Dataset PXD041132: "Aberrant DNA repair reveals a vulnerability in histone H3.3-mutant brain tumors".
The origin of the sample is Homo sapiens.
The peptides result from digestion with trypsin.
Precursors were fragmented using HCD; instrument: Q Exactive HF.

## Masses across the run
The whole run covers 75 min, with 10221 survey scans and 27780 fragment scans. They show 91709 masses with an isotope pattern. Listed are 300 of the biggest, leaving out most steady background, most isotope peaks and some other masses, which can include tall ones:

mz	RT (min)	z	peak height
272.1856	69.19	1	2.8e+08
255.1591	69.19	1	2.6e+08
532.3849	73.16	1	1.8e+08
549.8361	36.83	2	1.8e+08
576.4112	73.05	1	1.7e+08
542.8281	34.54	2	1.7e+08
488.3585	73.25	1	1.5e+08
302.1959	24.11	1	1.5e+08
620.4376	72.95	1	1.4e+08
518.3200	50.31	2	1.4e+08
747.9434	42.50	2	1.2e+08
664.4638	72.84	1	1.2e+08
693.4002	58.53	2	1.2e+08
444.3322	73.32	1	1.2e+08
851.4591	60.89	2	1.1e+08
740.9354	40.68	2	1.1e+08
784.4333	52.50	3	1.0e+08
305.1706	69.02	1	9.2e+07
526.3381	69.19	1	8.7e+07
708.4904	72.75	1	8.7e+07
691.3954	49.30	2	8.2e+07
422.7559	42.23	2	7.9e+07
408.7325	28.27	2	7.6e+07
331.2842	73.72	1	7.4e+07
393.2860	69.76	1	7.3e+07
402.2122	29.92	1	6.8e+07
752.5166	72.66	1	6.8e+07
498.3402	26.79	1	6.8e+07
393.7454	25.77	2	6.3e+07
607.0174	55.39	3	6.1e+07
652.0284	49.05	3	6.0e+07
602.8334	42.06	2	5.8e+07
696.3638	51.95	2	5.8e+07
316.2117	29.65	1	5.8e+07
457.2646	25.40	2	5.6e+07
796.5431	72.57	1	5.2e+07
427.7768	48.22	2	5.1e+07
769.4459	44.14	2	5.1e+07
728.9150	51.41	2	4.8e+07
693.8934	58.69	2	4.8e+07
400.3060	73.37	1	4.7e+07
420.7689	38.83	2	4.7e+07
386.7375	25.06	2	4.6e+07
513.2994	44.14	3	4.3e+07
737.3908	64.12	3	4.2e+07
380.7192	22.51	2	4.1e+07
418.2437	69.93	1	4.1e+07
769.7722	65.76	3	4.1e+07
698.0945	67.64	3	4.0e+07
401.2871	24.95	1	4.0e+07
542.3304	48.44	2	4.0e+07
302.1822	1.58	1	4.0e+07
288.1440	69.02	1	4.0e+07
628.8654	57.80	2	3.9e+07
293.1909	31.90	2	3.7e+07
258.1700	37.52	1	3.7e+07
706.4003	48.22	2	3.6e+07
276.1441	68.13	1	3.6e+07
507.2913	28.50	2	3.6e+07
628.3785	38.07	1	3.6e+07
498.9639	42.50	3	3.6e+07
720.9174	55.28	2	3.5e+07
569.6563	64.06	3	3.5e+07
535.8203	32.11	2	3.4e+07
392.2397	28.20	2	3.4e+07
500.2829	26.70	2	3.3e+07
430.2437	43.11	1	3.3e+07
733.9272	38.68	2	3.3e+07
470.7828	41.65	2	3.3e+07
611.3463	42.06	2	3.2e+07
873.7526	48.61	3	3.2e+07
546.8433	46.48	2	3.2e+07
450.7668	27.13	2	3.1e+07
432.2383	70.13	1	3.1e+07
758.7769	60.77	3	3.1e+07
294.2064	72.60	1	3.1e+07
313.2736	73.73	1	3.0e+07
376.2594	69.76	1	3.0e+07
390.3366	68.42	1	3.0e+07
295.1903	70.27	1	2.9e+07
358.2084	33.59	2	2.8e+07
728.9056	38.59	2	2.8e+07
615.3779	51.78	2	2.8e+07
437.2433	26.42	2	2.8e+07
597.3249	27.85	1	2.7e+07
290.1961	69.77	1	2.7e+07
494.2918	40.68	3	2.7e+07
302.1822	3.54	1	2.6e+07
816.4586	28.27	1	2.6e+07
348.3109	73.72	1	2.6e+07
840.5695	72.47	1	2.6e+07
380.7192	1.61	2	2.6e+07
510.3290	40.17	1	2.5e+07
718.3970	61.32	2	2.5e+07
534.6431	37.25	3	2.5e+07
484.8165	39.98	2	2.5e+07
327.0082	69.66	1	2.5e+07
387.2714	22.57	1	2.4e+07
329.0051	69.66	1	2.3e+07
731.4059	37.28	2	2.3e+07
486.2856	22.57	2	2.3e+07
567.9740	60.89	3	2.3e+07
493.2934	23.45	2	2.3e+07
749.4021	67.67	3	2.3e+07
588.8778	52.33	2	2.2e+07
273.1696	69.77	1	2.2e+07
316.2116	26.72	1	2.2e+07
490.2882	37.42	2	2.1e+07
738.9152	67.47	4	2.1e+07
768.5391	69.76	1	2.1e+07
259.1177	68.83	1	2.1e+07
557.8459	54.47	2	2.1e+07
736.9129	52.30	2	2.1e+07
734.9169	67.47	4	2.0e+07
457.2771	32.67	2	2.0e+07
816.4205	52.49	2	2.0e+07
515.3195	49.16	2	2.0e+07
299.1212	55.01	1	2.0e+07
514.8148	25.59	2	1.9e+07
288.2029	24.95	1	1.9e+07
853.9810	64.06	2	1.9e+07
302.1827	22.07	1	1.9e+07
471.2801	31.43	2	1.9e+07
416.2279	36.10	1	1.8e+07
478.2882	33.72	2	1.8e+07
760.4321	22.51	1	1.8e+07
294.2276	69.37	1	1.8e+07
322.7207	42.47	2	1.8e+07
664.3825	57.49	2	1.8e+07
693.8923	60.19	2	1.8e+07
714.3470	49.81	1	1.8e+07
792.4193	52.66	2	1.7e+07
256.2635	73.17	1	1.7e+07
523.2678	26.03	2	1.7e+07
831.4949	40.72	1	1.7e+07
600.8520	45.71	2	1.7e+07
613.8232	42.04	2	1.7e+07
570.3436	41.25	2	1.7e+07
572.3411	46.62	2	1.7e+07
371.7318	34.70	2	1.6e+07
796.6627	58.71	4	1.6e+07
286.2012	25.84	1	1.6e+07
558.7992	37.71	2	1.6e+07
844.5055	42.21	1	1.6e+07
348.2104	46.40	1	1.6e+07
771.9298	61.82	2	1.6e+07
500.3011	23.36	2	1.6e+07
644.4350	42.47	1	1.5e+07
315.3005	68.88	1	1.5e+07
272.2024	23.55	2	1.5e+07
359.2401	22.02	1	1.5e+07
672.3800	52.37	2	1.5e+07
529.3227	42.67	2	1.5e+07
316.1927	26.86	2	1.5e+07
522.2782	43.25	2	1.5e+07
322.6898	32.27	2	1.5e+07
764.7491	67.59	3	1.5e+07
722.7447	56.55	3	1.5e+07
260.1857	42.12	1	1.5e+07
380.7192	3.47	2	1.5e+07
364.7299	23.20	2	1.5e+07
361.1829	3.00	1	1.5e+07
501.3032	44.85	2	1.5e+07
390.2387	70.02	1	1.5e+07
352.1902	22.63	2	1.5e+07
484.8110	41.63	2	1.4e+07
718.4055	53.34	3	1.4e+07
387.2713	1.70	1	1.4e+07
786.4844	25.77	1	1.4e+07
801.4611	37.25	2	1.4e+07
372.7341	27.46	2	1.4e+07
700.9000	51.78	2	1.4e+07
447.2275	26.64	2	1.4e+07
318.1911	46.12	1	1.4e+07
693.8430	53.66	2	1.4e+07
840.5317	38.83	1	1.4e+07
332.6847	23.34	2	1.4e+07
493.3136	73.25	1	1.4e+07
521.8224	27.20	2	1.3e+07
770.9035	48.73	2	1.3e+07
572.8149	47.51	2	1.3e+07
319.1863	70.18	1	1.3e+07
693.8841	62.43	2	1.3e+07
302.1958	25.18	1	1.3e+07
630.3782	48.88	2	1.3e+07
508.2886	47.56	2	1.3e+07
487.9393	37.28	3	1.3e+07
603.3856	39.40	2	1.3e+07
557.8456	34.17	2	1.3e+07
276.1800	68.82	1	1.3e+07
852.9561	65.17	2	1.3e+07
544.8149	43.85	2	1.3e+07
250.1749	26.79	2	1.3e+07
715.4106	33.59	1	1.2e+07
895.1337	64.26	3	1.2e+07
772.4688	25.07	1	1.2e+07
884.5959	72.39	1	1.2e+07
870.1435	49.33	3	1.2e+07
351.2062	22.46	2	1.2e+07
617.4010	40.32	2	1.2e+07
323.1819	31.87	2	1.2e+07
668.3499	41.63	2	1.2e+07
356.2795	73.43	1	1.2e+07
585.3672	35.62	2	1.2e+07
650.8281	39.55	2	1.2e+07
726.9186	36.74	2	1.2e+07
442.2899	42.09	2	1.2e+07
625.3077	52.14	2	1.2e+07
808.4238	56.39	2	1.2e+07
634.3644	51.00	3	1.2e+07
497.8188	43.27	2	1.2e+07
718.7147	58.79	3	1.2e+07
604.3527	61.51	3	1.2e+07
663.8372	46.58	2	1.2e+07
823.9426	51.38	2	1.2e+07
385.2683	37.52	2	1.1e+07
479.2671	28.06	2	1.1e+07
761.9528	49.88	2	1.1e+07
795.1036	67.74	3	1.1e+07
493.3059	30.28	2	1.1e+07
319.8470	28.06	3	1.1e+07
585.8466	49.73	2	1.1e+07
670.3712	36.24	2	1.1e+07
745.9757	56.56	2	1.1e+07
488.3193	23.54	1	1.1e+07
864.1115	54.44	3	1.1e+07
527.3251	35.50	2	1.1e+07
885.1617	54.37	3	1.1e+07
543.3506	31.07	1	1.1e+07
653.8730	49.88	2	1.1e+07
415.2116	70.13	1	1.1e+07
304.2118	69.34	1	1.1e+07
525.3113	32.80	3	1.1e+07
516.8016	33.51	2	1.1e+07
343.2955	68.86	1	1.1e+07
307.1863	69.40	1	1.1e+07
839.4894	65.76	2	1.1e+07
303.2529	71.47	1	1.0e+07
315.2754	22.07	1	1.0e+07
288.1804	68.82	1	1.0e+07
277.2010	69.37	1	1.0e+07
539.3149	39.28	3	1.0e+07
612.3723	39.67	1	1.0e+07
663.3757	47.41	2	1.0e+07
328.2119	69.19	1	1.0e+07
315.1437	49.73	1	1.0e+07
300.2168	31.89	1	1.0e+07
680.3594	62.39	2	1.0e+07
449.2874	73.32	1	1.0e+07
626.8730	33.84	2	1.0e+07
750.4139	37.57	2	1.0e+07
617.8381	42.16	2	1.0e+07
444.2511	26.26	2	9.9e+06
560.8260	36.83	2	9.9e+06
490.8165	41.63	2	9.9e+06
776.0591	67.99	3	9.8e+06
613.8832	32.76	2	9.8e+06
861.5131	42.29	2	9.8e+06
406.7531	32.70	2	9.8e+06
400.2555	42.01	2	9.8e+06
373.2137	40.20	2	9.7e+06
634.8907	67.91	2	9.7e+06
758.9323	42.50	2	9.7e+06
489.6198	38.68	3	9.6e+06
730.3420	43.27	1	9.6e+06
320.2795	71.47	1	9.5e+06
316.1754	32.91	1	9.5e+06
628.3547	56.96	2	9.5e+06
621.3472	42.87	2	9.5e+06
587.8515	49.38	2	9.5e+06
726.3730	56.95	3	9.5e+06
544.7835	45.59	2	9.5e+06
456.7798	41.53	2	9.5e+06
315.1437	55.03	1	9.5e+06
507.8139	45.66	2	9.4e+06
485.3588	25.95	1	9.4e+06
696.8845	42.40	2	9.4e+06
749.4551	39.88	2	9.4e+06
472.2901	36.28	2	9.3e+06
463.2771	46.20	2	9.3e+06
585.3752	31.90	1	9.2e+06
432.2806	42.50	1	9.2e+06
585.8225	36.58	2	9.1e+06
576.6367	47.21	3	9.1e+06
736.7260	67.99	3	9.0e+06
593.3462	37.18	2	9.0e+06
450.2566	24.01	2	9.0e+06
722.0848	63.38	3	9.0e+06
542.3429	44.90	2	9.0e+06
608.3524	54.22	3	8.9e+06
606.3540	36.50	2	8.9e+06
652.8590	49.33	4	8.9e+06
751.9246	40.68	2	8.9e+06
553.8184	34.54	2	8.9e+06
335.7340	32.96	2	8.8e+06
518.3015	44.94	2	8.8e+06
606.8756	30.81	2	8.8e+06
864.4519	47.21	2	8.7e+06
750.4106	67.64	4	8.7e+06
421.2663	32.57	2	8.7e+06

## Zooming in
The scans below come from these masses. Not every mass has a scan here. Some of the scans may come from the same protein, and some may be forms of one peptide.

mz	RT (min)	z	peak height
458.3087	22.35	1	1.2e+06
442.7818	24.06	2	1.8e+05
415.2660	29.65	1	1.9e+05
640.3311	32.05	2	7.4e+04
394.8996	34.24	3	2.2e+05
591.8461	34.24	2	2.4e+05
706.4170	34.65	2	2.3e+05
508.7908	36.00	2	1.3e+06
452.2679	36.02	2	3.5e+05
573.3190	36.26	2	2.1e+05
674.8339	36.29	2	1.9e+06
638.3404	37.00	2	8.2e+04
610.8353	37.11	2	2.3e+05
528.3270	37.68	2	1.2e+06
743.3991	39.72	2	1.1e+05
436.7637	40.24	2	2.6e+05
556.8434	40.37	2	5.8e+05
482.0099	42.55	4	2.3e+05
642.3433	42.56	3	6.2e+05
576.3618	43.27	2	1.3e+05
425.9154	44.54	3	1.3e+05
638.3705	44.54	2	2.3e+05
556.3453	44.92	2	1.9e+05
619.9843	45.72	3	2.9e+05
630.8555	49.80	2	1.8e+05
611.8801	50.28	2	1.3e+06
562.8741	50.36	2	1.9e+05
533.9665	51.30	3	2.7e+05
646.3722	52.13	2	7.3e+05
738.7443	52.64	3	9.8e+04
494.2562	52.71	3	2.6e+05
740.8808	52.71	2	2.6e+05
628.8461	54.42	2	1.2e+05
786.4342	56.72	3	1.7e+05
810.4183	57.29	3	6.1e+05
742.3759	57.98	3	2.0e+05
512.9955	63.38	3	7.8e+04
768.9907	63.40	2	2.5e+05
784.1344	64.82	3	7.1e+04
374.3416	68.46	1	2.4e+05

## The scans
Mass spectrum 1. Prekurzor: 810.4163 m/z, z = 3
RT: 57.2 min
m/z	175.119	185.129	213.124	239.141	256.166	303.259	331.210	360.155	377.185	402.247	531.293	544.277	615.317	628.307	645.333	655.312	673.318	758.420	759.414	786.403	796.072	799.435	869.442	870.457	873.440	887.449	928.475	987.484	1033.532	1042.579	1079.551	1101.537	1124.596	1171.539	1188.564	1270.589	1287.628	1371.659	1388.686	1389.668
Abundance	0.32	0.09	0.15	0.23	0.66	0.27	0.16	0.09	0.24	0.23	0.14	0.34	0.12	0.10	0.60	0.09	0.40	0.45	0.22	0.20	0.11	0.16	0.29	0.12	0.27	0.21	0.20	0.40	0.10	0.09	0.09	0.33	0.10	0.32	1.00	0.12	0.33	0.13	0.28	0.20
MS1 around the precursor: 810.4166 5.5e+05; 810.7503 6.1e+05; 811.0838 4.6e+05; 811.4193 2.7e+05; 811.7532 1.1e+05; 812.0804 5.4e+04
Interpretation: AK[Propionyl]PDFK[Propionyl]ELTVSNNDINEAGVR
Estimated confidence: fairly confident
Protein: Ribonuclease inhibitor (RNH1, P13489)
Annotated peaks:
175.119	y1+
239.141	b2-NH3+
256.166	b2+
331.210	y3+
360.155	PDF internal
402.247	y4+
531.293	y5+
544.277	K[Propionyl]PDF internal
615.317	b5+
628.307	y6-NH3+
645.333	y6+
673.318	PDFK[Propionyl]E internal
758.420	y7+
786.403	PDFK[Propionyl]EL internal
799.435	b6+
873.440	y8+
928.475	b7+
987.484	y9+
1101.537	y10+
1124.596	b9-H2O+
1171.539	y11-NH3+
1188.564	y11+
1270.589	y12-NH3+
1287.628	y12+
1371.659	y13-NH3+
1388.686	y13+

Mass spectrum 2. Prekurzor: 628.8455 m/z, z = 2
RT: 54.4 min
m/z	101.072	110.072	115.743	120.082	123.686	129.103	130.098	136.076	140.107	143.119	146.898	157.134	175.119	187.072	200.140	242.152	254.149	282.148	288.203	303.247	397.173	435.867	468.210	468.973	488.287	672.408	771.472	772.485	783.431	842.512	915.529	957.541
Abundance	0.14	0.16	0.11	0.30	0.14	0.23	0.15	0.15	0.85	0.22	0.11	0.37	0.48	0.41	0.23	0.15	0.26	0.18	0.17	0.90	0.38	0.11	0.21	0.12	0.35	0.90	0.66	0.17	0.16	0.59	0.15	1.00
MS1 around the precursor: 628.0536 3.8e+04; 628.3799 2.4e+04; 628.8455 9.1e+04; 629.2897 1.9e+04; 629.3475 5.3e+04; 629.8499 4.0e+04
Interpretation: EGIDAVK[Propionyl]EALR
Estimated confidence: fairly confident
Protein: Eukaryotic translation initiation factor 2 subunit 1 (EIF2S1, P05198)
Annotated peaks:
175.119	y1+
187.072	b2+
282.148	b3-H2O+
288.203	y2+
397.173	b4-H2O+
468.210	b5-H2O+
488.287	y4+
672.408	y5+
771.472	y6+
842.512	y7+
957.541	y8+

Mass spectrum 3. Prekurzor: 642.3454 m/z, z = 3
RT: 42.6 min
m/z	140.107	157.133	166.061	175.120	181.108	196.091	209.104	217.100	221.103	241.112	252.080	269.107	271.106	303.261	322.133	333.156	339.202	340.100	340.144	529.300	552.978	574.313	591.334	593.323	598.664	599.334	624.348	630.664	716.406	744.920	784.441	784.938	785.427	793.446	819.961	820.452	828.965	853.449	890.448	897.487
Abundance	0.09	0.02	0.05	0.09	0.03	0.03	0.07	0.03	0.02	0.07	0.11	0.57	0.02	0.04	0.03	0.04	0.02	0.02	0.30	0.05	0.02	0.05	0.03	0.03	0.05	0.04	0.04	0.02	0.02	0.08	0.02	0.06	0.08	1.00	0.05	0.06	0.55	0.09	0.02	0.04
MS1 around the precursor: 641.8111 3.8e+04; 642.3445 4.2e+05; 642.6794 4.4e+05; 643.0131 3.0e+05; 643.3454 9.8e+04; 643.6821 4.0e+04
Interpretation: MHAPGK[Propionyl]GLSQSALPYRR
Estimated confidence: fairly confident
Protein: Small ribosomal subunit protein uS15 (RPS13, P62277)
Annotated peaks:
175.120	y1+
181.108	HA-CO internal
209.104	HA internal
241.112	a2+
269.107	b2+
322.133	b3-H2O+
339.202	PGK[Propionyl] internal
340.144	b3+
529.300	y14+++
552.978	y15+++
574.313	y4-NH3+
591.334	y4+
598.664	y16+++
624.348	y11++
716.406	y12++
744.920	y13++
784.441	y14-H2O++
784.938	y14-NH3++
793.446	y14++
819.961	y15-H2O++
820.452	y15-NH3++
828.965	y15++
897.487	y16++

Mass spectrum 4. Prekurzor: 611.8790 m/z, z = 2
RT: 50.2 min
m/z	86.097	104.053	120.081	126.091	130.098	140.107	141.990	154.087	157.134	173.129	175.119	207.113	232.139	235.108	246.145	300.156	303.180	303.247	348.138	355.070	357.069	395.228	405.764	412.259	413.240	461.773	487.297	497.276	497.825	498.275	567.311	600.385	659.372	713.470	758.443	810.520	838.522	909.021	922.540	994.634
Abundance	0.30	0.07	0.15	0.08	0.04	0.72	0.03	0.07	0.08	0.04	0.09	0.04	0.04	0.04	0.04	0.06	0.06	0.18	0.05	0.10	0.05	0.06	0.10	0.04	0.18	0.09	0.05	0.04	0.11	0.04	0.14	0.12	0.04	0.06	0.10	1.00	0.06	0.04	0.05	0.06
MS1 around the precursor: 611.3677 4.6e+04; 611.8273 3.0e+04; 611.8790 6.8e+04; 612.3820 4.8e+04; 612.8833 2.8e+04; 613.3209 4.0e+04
Interpretation: IDK[Propionyl]PILK[Propionyl]AGR
Estimated confidence: fairly confident
Protein: Large ribosomal subunit protein uL2 (RPL8, P62917)
Annotated peaks:
86.097	imm. L/I
175.119	y1+
232.139	y2+
300.156	DK[Propionyl] internal
303.180	y3+
395.228	b3-H2O+
405.764	y7++
413.240	b3+
487.297	y4+
497.825	y8++
600.385	y5+
713.470	y6+
810.520	y7+
994.634	y8+

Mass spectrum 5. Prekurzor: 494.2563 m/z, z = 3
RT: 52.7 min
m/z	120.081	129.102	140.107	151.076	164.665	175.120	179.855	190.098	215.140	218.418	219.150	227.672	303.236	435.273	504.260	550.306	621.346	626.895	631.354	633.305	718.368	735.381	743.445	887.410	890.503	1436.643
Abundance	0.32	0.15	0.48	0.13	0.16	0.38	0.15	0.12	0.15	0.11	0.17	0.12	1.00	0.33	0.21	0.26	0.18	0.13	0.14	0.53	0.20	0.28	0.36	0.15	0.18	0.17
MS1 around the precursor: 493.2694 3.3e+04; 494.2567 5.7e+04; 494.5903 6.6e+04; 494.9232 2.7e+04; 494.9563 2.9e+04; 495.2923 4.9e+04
Interpretation: ARFEELNADLFR
Estimated confidence: confident
Protein: Heat shock cognate 71 kDa protein (HSPA8, P11142) (or a close relative)
Annotated peaks:
120.081	imm. F
175.120	y1+
435.273	y3+
504.260	b4+
550.306	y4+
621.346	y5+
633.305	b5+
718.368	y6-NH3+
735.381	y6+

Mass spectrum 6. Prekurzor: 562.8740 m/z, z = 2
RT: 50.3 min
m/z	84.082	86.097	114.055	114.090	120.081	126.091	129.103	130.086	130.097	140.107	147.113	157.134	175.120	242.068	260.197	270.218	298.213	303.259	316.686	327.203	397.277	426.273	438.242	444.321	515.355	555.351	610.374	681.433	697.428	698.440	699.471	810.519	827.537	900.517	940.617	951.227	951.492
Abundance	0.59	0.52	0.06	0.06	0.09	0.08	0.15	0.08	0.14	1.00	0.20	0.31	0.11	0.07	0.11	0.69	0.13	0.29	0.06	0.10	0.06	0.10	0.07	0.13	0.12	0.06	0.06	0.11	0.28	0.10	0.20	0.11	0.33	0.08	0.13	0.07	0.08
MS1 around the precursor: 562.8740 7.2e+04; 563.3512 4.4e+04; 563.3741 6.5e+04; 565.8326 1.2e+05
Interpretation: K[Propionyl]LQK[Propionyl]AALLK
Estimated confidence: fairly confident
Protein: Large ribosomal subunit protein eL14 (RPL14, P50914)
Annotated peaks:
84.082	imm. K-NH3
86.097	imm. L/I
129.103	y1-H2O+
130.086	y1-NH3+
147.113	y1+
157.134	a1+
260.197	y2+
270.218	a2+
298.213	b2+
327.203	K[Propionyl]AA internal
426.273	b3+
444.321	y4+
515.355	y5+
681.433	b5+
699.471	y6+
810.519	y7-NH3+
827.537	y7+
940.617	y8+

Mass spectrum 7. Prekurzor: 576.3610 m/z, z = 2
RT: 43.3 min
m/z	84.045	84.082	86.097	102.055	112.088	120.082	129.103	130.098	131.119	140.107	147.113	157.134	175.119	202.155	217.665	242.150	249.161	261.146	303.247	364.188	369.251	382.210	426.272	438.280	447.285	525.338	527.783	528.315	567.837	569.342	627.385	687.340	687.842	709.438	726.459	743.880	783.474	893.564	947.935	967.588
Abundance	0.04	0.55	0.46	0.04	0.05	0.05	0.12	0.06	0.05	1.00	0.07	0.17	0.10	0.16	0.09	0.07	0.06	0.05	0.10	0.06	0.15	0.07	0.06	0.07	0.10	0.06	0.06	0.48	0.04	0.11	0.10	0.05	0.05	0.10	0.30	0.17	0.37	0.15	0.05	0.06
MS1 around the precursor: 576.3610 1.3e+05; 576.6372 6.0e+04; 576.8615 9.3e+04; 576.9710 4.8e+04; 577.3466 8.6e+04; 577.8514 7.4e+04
Interpretation: K[Propionyl]K[Propionyl]GVVPGGGLK
Estimated confidence: fairly confident
Protein: Eukaryotic translation initiation factor 3 subunit J (EIF3J, O75822)
Annotated peaks:
84.082	imm. K-NH3
86.097	imm. L/I
129.103	y1-H2O+
147.113	y1+
157.134	a1+
242.150	K[Propionyl]G internal
369.251	b2+
382.210	PGGGL internal
426.272	b3+
525.338	b4+
528.315	y6+
627.385	y7+
726.459	y8+
783.474	y9+
967.588	y10+

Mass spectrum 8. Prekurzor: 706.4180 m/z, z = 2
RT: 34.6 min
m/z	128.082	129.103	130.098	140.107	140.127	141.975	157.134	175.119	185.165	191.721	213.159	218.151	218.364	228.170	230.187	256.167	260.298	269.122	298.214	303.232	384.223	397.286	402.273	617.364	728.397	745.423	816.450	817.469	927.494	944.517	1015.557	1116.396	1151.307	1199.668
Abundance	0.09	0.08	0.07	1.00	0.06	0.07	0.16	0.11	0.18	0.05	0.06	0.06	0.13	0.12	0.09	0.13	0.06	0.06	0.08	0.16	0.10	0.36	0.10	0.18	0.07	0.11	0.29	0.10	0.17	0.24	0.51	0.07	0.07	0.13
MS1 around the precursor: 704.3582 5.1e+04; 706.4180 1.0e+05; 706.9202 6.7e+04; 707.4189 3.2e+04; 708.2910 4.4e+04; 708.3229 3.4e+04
Interpretation: VLK[Propionyl]AQAQSQK[Propionyl]AK
Estimated confidence: fairly confident
Protein: Large ribosomal subunit protein eL34 (RPL34, P49207)
Annotated peaks:
129.103	y1-H2O+
185.165	a2+
213.159	b2+
218.151	y2+
228.170	K[Propionyl]A-CO internal
256.167	K[Propionyl]A internal
298.214	LK[Propionyl] internal
384.223	K[Propionyl]AQ internal
397.286	b3+
402.273	y3+
617.364	y5+
728.397	y6-NH3+
745.423	y6+
816.450	y7+
927.494	y8-NH3+
944.517	y8+
1015.557	y9+
1199.668	y10+

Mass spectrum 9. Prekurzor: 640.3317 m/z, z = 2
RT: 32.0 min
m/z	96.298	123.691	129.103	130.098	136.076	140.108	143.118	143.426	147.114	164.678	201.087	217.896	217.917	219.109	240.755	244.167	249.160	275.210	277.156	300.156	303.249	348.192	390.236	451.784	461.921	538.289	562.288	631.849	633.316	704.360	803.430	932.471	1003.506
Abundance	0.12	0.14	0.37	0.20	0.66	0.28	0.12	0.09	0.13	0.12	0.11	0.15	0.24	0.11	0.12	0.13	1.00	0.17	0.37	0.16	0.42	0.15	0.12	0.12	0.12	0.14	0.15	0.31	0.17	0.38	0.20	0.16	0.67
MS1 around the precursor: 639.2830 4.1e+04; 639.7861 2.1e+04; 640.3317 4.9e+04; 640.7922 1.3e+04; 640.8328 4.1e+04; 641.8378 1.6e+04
Interpretation: YLAEVAAGDDKK
Estimated confidence: confident
Protein: 14-3-3 protein zeta/delta (YWHAZ, P63104)
Annotated peaks:
129.103	y1-H2O+
136.076	imm. Y
147.114	y1+
201.087	AE internal
249.160	a2+
275.210	y2+
277.156	b2+
300.156	AEV internal
348.192	b3+
390.236	y3+
562.288	y5+
633.316	y6+
704.360	y7+
803.430	y8+
932.471	y9+
1003.506	y10+

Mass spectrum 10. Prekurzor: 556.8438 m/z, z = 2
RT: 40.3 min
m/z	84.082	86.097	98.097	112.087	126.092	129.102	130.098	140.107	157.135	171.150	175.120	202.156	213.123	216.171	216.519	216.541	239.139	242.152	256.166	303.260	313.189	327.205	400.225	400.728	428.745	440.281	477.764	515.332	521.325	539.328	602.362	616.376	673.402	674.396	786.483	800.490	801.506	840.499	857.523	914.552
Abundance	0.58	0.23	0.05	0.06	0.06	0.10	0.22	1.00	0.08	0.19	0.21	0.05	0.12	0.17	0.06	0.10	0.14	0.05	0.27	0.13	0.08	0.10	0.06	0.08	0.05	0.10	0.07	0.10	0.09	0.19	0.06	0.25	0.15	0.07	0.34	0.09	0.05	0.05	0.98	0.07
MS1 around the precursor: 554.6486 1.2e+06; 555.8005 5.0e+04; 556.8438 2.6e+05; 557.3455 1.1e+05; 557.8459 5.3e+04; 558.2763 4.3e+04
Interpretation: AK[Propionyl]GK[Propionyl]TAGLVR
Estimated confidence: fairly confident
Protein: Inter-alpha-trypsin inhibitor heavy chain H2 (ITIH2, P19823)
Annotated peaks:
86.097	imm. L/I
112.087	imm. R-NH3
175.120	y1+
239.139	b2-NH3+
242.152	AGL internal
256.166	b2+
313.189	b3+
515.332	y5+
521.325	y9++
616.376	y6+
800.490	y7+
840.499	y8-NH3+
857.523	y8+

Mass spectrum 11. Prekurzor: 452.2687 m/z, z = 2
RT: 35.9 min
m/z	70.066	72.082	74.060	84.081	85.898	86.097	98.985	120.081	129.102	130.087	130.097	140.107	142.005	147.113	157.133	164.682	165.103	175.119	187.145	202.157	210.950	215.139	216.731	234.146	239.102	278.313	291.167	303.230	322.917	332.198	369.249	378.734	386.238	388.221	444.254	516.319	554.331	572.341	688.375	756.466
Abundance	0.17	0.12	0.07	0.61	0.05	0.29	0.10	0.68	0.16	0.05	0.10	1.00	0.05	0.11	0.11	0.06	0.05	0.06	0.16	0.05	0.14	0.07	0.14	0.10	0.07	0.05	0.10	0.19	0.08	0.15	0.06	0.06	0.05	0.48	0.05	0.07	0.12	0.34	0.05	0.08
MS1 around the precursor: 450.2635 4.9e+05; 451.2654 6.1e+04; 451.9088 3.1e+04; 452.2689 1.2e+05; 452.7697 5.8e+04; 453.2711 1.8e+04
Interpretation: FK[Propionyl]K[Propionyl]PGSK
Estimated confidence: fairly confident
Protein: Polypyrimidine tract-binding protein 1 (PTBP1, P26599) (or a close relative)
Annotated peaks:
70.066	imm. P
84.081	imm. K-NH3
120.081	imm. F
129.102	y1-H2O+
130.087	y1-NH3+
147.113	y1+
234.146	y2+
291.167	y3+
332.198	b2+
378.734	y6++
388.221	y4+
516.319	b3+
554.331	y5-H2O+
572.341	y5+
756.466	y6+

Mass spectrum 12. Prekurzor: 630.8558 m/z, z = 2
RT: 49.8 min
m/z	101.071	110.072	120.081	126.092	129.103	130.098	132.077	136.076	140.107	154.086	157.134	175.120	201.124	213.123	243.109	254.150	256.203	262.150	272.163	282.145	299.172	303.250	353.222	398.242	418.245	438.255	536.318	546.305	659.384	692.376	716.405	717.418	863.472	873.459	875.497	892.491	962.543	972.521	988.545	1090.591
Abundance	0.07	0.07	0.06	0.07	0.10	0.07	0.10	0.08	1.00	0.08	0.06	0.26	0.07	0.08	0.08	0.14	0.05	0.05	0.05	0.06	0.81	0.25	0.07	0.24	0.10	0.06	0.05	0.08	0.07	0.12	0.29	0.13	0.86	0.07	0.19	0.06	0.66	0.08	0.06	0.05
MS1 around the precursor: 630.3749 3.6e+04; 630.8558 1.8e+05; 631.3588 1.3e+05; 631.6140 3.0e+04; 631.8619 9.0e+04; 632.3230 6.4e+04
Interpretation: NK[Propionyl]VFGLQGVSR
Estimated confidence: fairly confident
Protein: Dihydropyrimidinase-related protein 1 (CRMP1, Q14194)
Annotated peaks:
101.071	imm. Q
120.081	imm. F
175.120	y1+
262.150	y2+
282.145	b2-NH3+
299.172	b2+
398.242	b3+
418.245	y4+
546.305	y5+
659.384	y6+
716.405	y7+
863.472	y8+
962.543	y9+

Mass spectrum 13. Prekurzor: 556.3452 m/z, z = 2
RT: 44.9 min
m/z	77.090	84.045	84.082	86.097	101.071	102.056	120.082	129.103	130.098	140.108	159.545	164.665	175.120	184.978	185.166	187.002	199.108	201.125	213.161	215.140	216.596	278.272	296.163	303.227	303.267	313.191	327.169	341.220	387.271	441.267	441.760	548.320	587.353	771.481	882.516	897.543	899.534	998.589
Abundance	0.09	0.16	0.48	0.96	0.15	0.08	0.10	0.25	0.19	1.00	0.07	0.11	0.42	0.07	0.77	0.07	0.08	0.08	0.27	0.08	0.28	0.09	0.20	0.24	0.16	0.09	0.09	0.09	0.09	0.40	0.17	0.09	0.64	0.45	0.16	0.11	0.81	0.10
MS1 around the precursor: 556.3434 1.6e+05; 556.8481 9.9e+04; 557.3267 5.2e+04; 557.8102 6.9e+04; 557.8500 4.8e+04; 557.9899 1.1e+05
Interpretation: LVQK[Propionyl]AELVR
Estimated confidence: fairly confident
Protein: Galactosylgalactosylxylosylprotein 3-beta-glucuronosyltransferase 3 (B3GAT3, O94766)
Annotated peaks:
84.045	imm. E-H2O
86.097	imm. L/I
101.071	imm. Q
102.056	imm. E
175.120	y1+
185.166	a2+
213.161	b2+
313.191	QK[Propionyl] internal
341.220	b3+
387.271	y3+
441.267	y7-H2O++
441.760	y7-NH3++
587.353	y5+
771.481	y6+
882.516	y7-NH3+
899.534	y7+

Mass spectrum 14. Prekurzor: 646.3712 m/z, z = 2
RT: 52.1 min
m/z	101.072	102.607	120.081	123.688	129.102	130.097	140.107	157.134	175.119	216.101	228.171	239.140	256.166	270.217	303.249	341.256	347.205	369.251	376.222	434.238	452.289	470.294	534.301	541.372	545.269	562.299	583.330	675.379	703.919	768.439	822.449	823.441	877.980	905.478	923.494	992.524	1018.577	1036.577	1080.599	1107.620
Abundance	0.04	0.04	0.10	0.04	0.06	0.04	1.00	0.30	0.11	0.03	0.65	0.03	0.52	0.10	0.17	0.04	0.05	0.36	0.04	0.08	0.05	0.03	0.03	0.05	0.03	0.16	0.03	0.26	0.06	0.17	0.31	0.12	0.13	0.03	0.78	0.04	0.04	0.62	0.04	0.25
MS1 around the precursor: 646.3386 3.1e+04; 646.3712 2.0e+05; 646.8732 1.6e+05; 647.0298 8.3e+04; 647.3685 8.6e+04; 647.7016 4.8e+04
Interpretation: K[Propionyl]AITFLQSATR
Estimated confidence: fairly confident
Protein: Replication factor C subunit 4 (RFC4, P35249)
Annotated peaks:
101.072	imm. Q
120.081	imm. F
157.134	a1+
175.119	y1+
228.171	a2+
239.140	b2-NH3+
256.166	b2+
341.256	a3+
347.205	y3+
369.251	b3+
434.238	y4+
452.289	b4-H2O+
470.294	b4+
545.269	y5-NH3+
562.299	y5+
675.379	y6+
822.449	y7+
905.478	y8-H2O+
923.494	y8+
1018.577	y9-H2O+
1036.577	y9+
1107.620	y10+

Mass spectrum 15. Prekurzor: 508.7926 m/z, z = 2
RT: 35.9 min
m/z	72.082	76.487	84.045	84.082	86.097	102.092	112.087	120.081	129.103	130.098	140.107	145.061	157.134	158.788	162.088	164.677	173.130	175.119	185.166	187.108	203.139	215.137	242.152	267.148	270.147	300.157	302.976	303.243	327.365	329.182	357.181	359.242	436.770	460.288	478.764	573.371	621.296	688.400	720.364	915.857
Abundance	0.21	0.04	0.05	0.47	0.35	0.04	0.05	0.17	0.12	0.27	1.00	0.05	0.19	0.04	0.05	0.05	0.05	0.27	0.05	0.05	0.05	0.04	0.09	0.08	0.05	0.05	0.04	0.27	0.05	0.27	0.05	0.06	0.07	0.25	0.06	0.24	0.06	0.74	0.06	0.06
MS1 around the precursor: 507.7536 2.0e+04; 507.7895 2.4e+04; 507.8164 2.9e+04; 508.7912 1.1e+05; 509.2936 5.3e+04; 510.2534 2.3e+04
Interpretation: SGK[Propionyl]DLTK[Propionyl]R
Estimated confidence: fairly confident
Protein: Protein SET (SET, Q01105)
Annotated peaks:
86.097	imm. L/I
112.087	imm. R-NH3
145.061	b2+
175.119	y1+
270.147	b5-H2O++
329.182	b3+
359.242	y2+
460.288	y3+
573.371	y4+
688.400	y5+

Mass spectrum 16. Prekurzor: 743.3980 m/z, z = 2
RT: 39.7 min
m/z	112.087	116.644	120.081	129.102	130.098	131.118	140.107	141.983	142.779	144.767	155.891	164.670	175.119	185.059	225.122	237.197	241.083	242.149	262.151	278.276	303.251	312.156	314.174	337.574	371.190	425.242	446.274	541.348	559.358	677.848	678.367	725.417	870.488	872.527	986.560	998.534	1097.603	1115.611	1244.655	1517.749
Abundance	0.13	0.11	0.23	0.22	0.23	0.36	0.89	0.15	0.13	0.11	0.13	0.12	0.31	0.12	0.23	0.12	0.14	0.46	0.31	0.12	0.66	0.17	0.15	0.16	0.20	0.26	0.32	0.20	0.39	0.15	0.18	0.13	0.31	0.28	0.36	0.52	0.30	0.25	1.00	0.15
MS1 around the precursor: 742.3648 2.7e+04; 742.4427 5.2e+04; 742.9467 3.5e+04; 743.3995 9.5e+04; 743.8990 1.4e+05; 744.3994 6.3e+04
Interpretation: LQEENEK[Propionyl]LK[Propionyl]SR
Estimated confidence: fairly confident
Protein: Leucine zipper transcription factor-like protein 1 (LZTFL1, Q9NQ48)
Annotated peaks:
112.087	imm. R-NH3
175.119	y1+
225.122	b2-NH3+
242.149	b2+
262.151	y2+
314.174	EK[Propionyl] internal
371.190	b3+
446.274	y3+
541.348	y4-H2O+
559.358	y4+
677.848	y10-H2O++
872.527	y6+
986.560	y7+
1097.603	y8-H2O+
1115.611	y8+
1244.655	y9+

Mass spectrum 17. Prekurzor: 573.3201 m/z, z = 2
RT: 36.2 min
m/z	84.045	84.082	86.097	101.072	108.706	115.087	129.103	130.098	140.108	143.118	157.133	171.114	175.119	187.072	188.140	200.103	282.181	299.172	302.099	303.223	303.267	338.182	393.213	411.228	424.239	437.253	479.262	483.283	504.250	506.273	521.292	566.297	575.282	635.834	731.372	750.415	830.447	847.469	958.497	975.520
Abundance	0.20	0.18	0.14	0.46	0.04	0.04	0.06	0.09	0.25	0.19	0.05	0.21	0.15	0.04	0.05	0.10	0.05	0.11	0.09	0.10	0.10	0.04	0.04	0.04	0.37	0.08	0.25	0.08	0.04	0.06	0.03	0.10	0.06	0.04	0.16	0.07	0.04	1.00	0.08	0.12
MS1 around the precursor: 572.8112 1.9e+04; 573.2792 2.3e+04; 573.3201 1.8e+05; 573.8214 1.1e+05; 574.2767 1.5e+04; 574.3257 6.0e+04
Interpretation: VAQPK[Propionyl]EVYR
Estimated confidence: fairly confident
Protein: Heterogeneous nuclear ribonucleoprotein D-like (HNRNPDL, O14979)
Annotated peaks:
84.045	imm. E-H2O
101.072	imm. Q
143.118	a2+
171.114	b2+
175.119	y1+
200.103	AQ internal
282.181	PK[Propionyl] internal
299.172	b3+
338.182	y2+
393.213	PK[Propionyl]E-H2O internal
411.228	PK[Propionyl]E internal
424.239	y6++
437.253	y3+
479.262	y7-H2O++
566.297	y4+
750.415	y5+
830.447	y6-NH3+
847.469	y6+
958.497	y7-NH3+
975.520	y7+

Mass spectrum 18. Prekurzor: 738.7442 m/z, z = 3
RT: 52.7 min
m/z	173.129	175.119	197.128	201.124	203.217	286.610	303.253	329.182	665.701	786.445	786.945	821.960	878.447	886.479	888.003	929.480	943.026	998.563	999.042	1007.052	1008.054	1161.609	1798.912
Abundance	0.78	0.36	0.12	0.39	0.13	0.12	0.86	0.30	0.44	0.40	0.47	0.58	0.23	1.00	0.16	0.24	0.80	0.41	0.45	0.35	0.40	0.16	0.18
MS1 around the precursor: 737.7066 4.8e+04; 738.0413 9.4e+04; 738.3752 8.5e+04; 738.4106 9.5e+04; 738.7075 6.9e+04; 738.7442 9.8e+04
Interpretation: TVQIEASTVEIEERGVK[Propionyl]LR via the M+1 peak
Estimated confidence: tentative
Protein: Septin-2 (SEPTIN2, Q15019), if the peptide is right
Annotated peaks:
173.129	a2+
175.119	y1+
201.124	b2+
329.182	b3+
786.445	y13++
786.945	y13++ iso1
821.960	y14++
886.479	y15++
929.480	b9+
943.026	y16++
1007.052	y17++

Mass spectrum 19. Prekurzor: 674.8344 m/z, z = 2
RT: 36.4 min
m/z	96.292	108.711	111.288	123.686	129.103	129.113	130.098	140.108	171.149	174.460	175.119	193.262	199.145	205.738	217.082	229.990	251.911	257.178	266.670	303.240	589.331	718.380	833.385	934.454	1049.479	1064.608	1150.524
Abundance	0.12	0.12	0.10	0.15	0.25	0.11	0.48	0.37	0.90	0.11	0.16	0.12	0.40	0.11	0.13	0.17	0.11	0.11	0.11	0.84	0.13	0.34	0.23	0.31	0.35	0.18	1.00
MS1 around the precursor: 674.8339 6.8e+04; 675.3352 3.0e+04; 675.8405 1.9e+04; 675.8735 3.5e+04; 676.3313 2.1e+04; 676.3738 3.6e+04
Interpretation: VVTDTDETELAR
Estimated confidence: confident
Protein: Eukaryotic translation initiation factor 2 subunit 1 (EIF2S1, P05198)
Annotated peaks:
129.113	imm. R
171.149	a2+
175.119	y1+
199.145	b2+
217.082	TD internal
589.331	y5+
718.380	y6+
934.454	y8+
1049.479	y9+
1150.524	y10+

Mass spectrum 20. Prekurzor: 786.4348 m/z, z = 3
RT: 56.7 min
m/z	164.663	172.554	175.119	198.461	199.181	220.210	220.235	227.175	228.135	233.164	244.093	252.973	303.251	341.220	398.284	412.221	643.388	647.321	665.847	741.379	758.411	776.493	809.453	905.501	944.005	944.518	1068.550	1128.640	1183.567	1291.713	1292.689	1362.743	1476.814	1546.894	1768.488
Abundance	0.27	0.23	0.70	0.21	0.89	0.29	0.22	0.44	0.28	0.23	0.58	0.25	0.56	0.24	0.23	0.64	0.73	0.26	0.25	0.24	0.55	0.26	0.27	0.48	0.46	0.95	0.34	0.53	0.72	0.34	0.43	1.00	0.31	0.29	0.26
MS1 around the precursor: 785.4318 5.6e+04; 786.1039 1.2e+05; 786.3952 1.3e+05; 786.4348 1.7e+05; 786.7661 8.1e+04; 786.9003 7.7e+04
Interpretation: IINEPTAAAIAYGLDK[Propionyl]KVGAER via the M+1 peak
Estimated confidence: doubtful
Alternatives: IINEPTAAAIAYGLDKK[Propionyl]VGAER via the M+1 peak, doubtful
Same sequence; the site is what is uncertain.
Protein: Heat shock cognate 71 kDa protein (HSPA8, P11142), if the peptide is right
Annotated peaks for the first candidate:
175.119	y1+
199.181	a2+
227.175	b2+
228.135	VGA internal
341.220	b3+
412.221	PTAAA internal
809.453	y15++
1128.640	y10+
1291.713	y11+
1362.743	y12+

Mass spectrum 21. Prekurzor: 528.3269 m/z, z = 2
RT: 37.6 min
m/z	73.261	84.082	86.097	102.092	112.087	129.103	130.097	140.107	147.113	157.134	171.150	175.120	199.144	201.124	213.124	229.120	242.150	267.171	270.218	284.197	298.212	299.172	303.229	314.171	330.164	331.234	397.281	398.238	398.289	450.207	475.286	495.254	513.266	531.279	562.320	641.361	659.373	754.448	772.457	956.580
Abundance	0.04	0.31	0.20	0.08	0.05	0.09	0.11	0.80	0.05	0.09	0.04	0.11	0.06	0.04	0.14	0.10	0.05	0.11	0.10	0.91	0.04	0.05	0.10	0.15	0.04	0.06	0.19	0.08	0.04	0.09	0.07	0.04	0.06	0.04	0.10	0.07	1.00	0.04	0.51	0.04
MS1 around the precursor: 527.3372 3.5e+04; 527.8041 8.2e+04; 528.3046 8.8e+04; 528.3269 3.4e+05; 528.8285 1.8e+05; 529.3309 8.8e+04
Interpretation: VK[Propionyl]LPSGSK[Propionyl]K
Estimated confidence: fairly confident
Protein: Large ribosomal subunit protein uL2 (RPL8, P62917)
Annotated peaks:
84.082	imm. K-NH3
86.097	imm. L/I
129.103	y1-H2O+
147.113	y1+
267.171	b2-NH3+
270.218	K[Propionyl]L-CO internal
284.197	b2+
298.212	K[Propionyl]L internal
331.234	y2+
397.281	b3+
475.286	y4+
513.266	PSGSK[Propionyl] internal
562.320	y5+
641.361	y6-H2O+
659.373	y6+
754.448	y7-H2O+
772.457	y7+
956.580	y8+

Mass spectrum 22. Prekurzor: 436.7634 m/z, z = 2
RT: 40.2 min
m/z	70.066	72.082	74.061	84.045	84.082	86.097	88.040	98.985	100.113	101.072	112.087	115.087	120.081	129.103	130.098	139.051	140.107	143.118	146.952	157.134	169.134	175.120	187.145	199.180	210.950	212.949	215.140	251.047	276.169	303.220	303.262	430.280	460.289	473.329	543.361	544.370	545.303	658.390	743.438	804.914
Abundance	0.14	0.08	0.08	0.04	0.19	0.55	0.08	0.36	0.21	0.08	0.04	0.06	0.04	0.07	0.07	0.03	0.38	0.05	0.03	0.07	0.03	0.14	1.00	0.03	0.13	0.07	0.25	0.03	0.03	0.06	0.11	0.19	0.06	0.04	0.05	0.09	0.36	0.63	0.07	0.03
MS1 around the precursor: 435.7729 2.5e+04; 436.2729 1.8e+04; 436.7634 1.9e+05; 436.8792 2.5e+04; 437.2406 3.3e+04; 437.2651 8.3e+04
Interpretation: TLIDK[Propionyl]AR
Estimated confidence: fairly confident
Protein: Proteasome subunit alpha type-5 (PSMA5, P28066)
Annotated peaks:
74.061	a1+
86.097	imm. L/I
88.040	imm. D
112.087	imm. R-NH3
175.120	y1+
187.145	a2+
215.140	b2+
430.280	y3+
545.303	y4+
658.390	y5+

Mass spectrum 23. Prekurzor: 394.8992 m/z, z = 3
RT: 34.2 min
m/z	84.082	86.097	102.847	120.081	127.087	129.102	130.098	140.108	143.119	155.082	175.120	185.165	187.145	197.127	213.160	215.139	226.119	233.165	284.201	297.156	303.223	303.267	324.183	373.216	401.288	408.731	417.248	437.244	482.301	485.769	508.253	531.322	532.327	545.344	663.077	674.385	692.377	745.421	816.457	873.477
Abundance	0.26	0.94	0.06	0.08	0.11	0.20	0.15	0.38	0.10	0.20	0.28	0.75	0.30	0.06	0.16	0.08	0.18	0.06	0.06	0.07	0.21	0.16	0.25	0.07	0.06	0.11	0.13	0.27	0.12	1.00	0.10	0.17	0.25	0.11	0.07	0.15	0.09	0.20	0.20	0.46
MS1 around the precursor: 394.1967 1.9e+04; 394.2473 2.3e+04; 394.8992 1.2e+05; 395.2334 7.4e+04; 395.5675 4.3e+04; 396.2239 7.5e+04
Interpretation: VIPGAAEKIER
Estimated confidence: confident
Protein: Septin-2 (SEPTIN2, Q15019)
Annotated peaks:
84.082	imm. K-NH3
86.097	imm. L/I
127.087	PG-CO internal
155.082	PG internal
175.120	y1+
185.165	a2+
213.160	b2+
226.119	PGA internal
297.156	PGAA internal
324.183	y9+++
373.216	y6++
408.731	y7++
417.248	y3+
437.244	y8++
485.769	y9++
545.344	y4+
674.385	y5+
745.421	y6+
816.457	y7+
873.477	y8+

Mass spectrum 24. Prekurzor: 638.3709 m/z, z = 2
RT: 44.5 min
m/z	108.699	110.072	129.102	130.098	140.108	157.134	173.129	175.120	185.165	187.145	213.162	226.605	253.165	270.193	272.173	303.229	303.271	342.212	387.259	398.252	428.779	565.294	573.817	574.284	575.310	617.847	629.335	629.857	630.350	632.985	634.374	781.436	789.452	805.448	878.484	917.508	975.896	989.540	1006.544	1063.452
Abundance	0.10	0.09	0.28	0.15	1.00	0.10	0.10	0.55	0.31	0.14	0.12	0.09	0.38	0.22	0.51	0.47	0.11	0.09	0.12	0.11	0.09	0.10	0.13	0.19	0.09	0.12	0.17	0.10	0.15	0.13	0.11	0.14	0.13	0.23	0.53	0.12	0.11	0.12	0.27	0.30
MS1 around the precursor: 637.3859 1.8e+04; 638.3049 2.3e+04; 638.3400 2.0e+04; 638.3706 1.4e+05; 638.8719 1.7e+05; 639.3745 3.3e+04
Interpretation: LRQPFFQK[Propionyl]R
Estimated confidence: fairly confident
Protein: Protein SET (SET, Q01105) (or a close relative)
Annotated peaks:
175.120	y1+
253.165	b2-NH3+
270.193	b2+
342.212	y2-NH3+
398.252	b3+
629.857	parent-NH3++
634.374	y4+
781.436	y5+
789.452	b6+
878.484	y6+
917.508	b7+
989.540	y7-NH3+
1006.544	y7+

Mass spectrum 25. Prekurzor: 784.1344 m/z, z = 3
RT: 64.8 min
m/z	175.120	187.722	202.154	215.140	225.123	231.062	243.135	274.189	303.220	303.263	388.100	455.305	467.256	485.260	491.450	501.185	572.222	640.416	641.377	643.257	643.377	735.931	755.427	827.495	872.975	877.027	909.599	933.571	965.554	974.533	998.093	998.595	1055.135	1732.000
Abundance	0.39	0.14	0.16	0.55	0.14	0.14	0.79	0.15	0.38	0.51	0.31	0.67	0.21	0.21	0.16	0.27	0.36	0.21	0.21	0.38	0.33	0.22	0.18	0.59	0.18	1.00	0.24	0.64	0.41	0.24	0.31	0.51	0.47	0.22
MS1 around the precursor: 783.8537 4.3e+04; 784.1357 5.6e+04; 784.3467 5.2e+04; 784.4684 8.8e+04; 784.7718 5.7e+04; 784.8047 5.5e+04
Interpretation: ELLEIVK[Propionyl]K[Propionyl]NFDLRPGVIVR
Estimated confidence: fairly confident
Protein: S-adenosylmethionine synthase isoform type-2 (MAT2A, P31153)
Annotated peaks:
175.120	y1+
215.140	a2+
225.123	b2-H2O+
243.135	b2+
274.189	y2+
455.305	y8++
467.256	b4-H2O+
485.260	b4+
640.416	y6+
643.377	y11++
827.495	y13++
877.027	y14++
909.599	y8+
933.571	y15++
998.093	y16++
998.595	y16++ iso1

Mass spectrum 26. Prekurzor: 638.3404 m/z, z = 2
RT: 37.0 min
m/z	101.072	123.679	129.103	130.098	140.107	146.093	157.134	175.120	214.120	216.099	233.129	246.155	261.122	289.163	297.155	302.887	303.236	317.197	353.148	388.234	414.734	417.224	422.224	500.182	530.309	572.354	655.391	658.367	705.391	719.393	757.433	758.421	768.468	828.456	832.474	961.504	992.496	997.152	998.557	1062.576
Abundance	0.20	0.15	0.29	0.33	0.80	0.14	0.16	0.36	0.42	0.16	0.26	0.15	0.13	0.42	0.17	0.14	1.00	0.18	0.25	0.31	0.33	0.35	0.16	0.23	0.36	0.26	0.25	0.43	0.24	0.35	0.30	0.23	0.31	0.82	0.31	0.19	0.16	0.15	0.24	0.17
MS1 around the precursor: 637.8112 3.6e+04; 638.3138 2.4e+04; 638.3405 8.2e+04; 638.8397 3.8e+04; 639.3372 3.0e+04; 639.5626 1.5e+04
Interpretation: VNTELM[Oxidation]K[Propionyl]AAAR
Estimated confidence: fairly confident
Protein: Tripeptidyl-peptidase 1 (TPP1, O14773)
Annotated peaks:
175.120	y1+
214.120	b2+
246.155	y2+
297.155	b3-H2O+
317.197	y3+
388.234	y4+
572.354	y5+
655.391	y6-CH4SO+
719.393	y6+
832.474	y7+
961.504	y8+
1062.576	y9+

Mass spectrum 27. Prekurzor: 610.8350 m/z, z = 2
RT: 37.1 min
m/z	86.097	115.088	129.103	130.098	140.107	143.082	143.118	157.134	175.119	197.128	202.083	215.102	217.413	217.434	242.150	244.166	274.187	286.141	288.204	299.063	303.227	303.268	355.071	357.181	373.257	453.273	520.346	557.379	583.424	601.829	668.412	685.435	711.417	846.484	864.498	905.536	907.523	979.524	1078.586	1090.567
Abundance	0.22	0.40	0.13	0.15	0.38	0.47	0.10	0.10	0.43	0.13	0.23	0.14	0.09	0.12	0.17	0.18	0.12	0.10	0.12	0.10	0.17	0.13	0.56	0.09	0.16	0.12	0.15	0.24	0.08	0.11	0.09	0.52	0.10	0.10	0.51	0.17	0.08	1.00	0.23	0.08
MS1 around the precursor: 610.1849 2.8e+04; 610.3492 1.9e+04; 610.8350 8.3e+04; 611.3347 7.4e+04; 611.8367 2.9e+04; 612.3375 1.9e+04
Interpretation: AAVDYQK[Lactyl]VVR
Estimated confidence: leaning
Protein: S-adenosylmethionine synthase isoform type-2 (MAT2A, P31153), if the peptide is right
Annotated peaks:
115.088	a2+
143.082	b2+
175.119	y1+
215.102	VD internal
242.150	b3+
274.187	y2+
286.141	AVD internal
357.181	b4+
373.257	y3+
601.829	parent-H2O++
864.498	y6+
979.524	y7+
1078.586	y8+

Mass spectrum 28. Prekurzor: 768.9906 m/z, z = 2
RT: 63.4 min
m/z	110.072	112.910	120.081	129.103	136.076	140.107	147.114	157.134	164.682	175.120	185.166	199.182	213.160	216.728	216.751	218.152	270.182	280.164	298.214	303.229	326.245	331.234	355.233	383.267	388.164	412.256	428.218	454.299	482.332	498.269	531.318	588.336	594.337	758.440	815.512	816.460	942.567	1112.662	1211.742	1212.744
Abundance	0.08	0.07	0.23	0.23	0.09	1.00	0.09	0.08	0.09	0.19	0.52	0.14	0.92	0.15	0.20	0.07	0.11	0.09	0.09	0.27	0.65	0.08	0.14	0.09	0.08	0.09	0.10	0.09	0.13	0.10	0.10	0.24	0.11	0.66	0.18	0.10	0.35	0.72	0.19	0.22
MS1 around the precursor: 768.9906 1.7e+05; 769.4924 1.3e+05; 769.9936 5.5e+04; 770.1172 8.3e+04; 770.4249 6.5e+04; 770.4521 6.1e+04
Interpretation: VLLVGLK[Propionyl]GLGAEIAK
Estimated confidence: fairly confident
Protein: SUMO-activating enzyme subunit 1 (SAE1, Q9UBE0)
Annotated peaks:
129.103	y1-H2O+
147.114	y1+
185.166	a2+
213.160	b2+
218.152	y2+
270.182	LVG internal
298.214	LK[Propionyl] internal
326.245	b3+
331.234	y3+
355.233	GLK[Propionyl] internal
383.267	LLVG internal
412.256	GLK[Propionyl]G internal
482.332	b5+
531.318	y5+
588.336	y6+
758.440	y8+
942.567	y9+
1112.662	y11+
1211.742	y12+
1212.744	y12+ iso1

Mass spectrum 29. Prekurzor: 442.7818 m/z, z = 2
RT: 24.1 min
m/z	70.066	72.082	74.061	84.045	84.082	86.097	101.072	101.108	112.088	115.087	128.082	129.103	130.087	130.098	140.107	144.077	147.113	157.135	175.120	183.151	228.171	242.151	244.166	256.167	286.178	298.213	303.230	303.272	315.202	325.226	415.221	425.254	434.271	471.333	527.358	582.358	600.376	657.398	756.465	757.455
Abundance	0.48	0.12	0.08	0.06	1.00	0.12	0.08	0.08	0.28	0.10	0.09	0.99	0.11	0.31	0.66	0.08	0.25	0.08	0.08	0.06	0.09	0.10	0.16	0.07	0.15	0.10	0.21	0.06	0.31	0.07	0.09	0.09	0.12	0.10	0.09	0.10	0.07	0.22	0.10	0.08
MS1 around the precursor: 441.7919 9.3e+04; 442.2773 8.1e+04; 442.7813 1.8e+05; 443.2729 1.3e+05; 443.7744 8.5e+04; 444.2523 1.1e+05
Interpretation: KVAVATPAK
Estimated confidence: leaning
Protein: Nucleolin (NCL, P19338), if the peptide is right
Annotated peaks:
70.066	imm. P
72.082	imm. V
74.061	imm. T
84.082	imm. K-NH3
101.108	a1+
129.103	y1-H2O+
130.087	y1-NH3+
147.113	y1+
228.171	b2+
242.151	AVA internal
315.202	y3+
434.271	parent-NH3++
657.398	y7+
756.465	y8+

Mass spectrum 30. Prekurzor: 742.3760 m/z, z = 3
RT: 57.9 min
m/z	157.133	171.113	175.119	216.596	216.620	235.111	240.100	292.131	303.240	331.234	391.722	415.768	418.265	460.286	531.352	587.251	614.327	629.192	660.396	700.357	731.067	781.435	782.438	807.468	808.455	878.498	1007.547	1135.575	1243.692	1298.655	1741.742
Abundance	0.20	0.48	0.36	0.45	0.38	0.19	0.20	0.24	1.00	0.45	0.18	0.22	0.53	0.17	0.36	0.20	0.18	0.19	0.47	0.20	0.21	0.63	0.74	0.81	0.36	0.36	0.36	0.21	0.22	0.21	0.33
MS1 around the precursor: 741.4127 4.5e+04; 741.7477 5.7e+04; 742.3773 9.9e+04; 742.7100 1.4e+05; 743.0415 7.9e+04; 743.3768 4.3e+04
Interpretation: GIVDQSQQAYQEAFEISK[Propionyl]K
Estimated confidence: fairly confident
Protein: 14-3-3 protein zeta/delta (YWHAZ, P63104)
Annotated peaks:
171.113	b2+
331.234	y2+
418.265	y3+
531.352	y4+
660.396	y5+
807.468	y6+
878.498	y7+
1007.547	y8+
1298.655	y10+

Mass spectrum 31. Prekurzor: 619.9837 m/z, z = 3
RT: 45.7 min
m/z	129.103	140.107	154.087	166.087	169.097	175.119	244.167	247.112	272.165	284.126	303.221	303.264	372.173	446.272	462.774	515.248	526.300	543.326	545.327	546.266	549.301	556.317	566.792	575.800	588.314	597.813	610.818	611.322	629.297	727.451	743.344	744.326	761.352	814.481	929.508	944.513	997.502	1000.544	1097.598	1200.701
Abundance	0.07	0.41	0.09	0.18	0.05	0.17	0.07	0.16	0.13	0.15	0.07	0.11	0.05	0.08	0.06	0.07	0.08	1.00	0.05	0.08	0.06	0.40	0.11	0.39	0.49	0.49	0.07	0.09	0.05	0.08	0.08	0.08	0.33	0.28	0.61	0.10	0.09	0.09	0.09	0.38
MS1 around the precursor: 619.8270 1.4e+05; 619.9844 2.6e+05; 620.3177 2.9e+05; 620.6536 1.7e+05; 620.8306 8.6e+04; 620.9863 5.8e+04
Interpretation: VM[Oxidation]LGETNPADSK[Propionyl]PGTIR
Estimated confidence: fairly confident
Protein: Nucleoside diphosphate kinase B (NME2, P22392) (or a close relative)
Annotated peaks:
169.097	PA internal
175.119	y1+
247.112	b2+
272.165	y5++
284.126	PAD internal
446.272	y4+
526.300	y5-NH3+
543.326	y5+
546.266	b5+
549.301	y10++
597.813	y11-NH3++
629.297	b6-H2O+
727.451	y6+
743.344	b7-H2O+
744.326	b7-NH3+
761.352	b7+
814.481	y7+
929.508	y8+
1000.544	y9+
1097.598	y10+

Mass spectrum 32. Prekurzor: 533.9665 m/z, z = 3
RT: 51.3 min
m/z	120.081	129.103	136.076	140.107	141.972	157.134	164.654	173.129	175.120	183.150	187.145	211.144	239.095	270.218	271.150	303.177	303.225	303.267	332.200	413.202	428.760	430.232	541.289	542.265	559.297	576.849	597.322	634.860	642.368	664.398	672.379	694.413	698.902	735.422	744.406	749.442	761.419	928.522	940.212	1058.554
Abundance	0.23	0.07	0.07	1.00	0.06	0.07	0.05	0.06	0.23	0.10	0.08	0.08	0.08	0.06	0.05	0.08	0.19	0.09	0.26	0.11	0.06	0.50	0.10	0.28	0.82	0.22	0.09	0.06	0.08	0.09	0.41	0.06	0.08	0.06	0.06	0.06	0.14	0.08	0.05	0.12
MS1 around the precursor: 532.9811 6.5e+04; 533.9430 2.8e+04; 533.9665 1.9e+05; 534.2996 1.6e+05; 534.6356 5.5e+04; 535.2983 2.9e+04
Interpretation: FK[Propionyl]PLSDK[Propionyl]IQQQR
Estimated confidence: leaning
Protein: Replication factor C subunit 4 (RFC4, P35249), if the peptide is right
Annotated peaks:
120.081	imm. F
175.120	y1+
183.150	PL-CO internal
211.144	PL internal
303.177	y2+
332.200	b2+
428.760	y6++
541.289	y4-H2O+
542.265	y4-NH3+
559.297	y4+
634.860	y10++
672.379	y5+
744.406	b6+
928.522	b7+
1058.554	y8+

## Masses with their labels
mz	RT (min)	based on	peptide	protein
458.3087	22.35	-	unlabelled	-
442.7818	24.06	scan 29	KVAVATPAK (uncertain)	NCL, if the peptide is right
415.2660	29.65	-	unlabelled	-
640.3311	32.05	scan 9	YLAEVAAGDDKK	YWHAZ
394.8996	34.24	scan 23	VIPGAAEKIER	SEPTIN2
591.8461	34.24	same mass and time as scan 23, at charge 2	VIPGAAEKIER	SEPTIN2
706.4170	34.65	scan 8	VLK[Propionyl]AQAQSQK[Propionyl]AK	RPL34
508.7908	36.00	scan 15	SGK[Propionyl]DLTK[Propionyl]R	SET
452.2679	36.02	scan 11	FK[Propionyl]K[Propionyl]PGSK	PTBP1 (or a close relative)
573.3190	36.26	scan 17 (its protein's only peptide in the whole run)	VAQPK[Propionyl]EVYR	HNRNPDL (rests on one peptide)
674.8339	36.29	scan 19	VVTDTDETELAR	EIF2S1
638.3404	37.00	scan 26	VNTELM[Oxidation]K[Propionyl]AAAR	TPP1
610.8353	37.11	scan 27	AAVDYQK[Lactyl]VVR (uncertain)	MAT2A, if the peptide is right
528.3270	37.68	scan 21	VK[Propionyl]LPSGSK[Propionyl]K	RPL8
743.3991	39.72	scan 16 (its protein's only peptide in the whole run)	LQEENEK[Propionyl]LK[Propionyl]SR	LZTFL1 (rests on one peptide)
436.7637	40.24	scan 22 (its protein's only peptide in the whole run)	TLIDK[Propionyl]AR	PSMA5 (rests on one peptide)
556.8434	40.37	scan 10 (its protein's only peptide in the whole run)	AK[Propionyl]GK[Propionyl]TAGLVR	ITIH2 (rests on one peptide)
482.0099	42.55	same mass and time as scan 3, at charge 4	MHAPGK[Propionyl]GLSQSALPYRR	RPS13
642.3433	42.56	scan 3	MHAPGK[Propionyl]GLSQSALPYRR	RPS13
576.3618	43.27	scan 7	K[Propionyl]K[Propionyl]GVVPGGGLK	EIF3J
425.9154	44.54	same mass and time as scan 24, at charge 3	LRQPFFQK[Propionyl]R	SET (or a close relative)
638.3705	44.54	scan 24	LRQPFFQK[Propionyl]R	SET (or a close relative)
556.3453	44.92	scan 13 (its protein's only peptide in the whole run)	LVQK[Propionyl]AELVR	B3GAT3 (rests on one peptide)
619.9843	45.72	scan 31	VM[Oxidation]LGETNPADSK[Propionyl]PGTIR	NME2 (or a close relative)
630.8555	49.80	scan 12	NK[Propionyl]VFGLQGVSR	CRMP1
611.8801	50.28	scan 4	IDK[Propionyl]PILK[Propionyl]AGR	RPL8
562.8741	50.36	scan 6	K[Propionyl]LQK[Propionyl]AALLK	RPL14
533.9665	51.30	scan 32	FK[Propionyl]PLSDK[Propionyl]IQQQR (uncertain)	RFC4, if the peptide is right
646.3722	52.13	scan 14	K[Propionyl]AITFLQSATR	RFC4
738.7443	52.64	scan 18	TVQIEASTVEIEERGVK[Propionyl]LR via the M+1 peak (only a guess)	SEPTIN2, if the peptide is right
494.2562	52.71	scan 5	ARFEELNADLFR	HSPA8 (or a close relative)
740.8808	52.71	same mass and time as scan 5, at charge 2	ARFEELNADLFR	HSPA8 (or a close relative)
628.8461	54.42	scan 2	EGIDAVK[Propionyl]EALR	EIF2S1
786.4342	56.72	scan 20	IINEPTAAAIAYGLDK[Propionyl]KVGAER via the M+1 peak (only a guess)	HSPA8, if the peptide is right
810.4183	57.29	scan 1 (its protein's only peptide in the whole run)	AK[Propionyl]PDFK[Propionyl]ELTVSNNDINEAGVR	RNH1 (rests on one peptide)
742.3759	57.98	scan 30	GIVDQSQQAYQEAFEISK[Propionyl]K	YWHAZ
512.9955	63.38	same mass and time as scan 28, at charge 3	VLLVGLK[Propionyl]GLGAEIAK	SAE1
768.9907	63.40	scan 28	VLLVGLK[Propionyl]GLGAEIAK	SAE1
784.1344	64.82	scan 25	ELLEIVK[Propionyl]K[Propionyl]NFDLRPGVIVR	MAT2A
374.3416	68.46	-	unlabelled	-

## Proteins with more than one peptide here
- Scans 2 and 19: 2 peptides of Eukaryotic translation initiation factor 2 subunit 1 (EIF2S1, P05198). These scans cover residues 203-213 and 277-288 of its 315 residues.
- Scans 4 and 21: 2 peptides of Large ribosomal subunit protein uL2 (RPL8, P62917). These scans cover residues 148-156 and 175-184 of its 257 residues.
- Scans 9 and 30: 2 peptides of 14-3-3 protein zeta/delta (YWHAZ, P63104). These scans cover residues 128-158 of its 245 residues.
- Scans 15 and 24: 2 peptides of Protein SET (SET, Q01105). These scans cover residues 76-84 and 175-182 of its 290 residues. 1 of the peptides could also come from a close relative.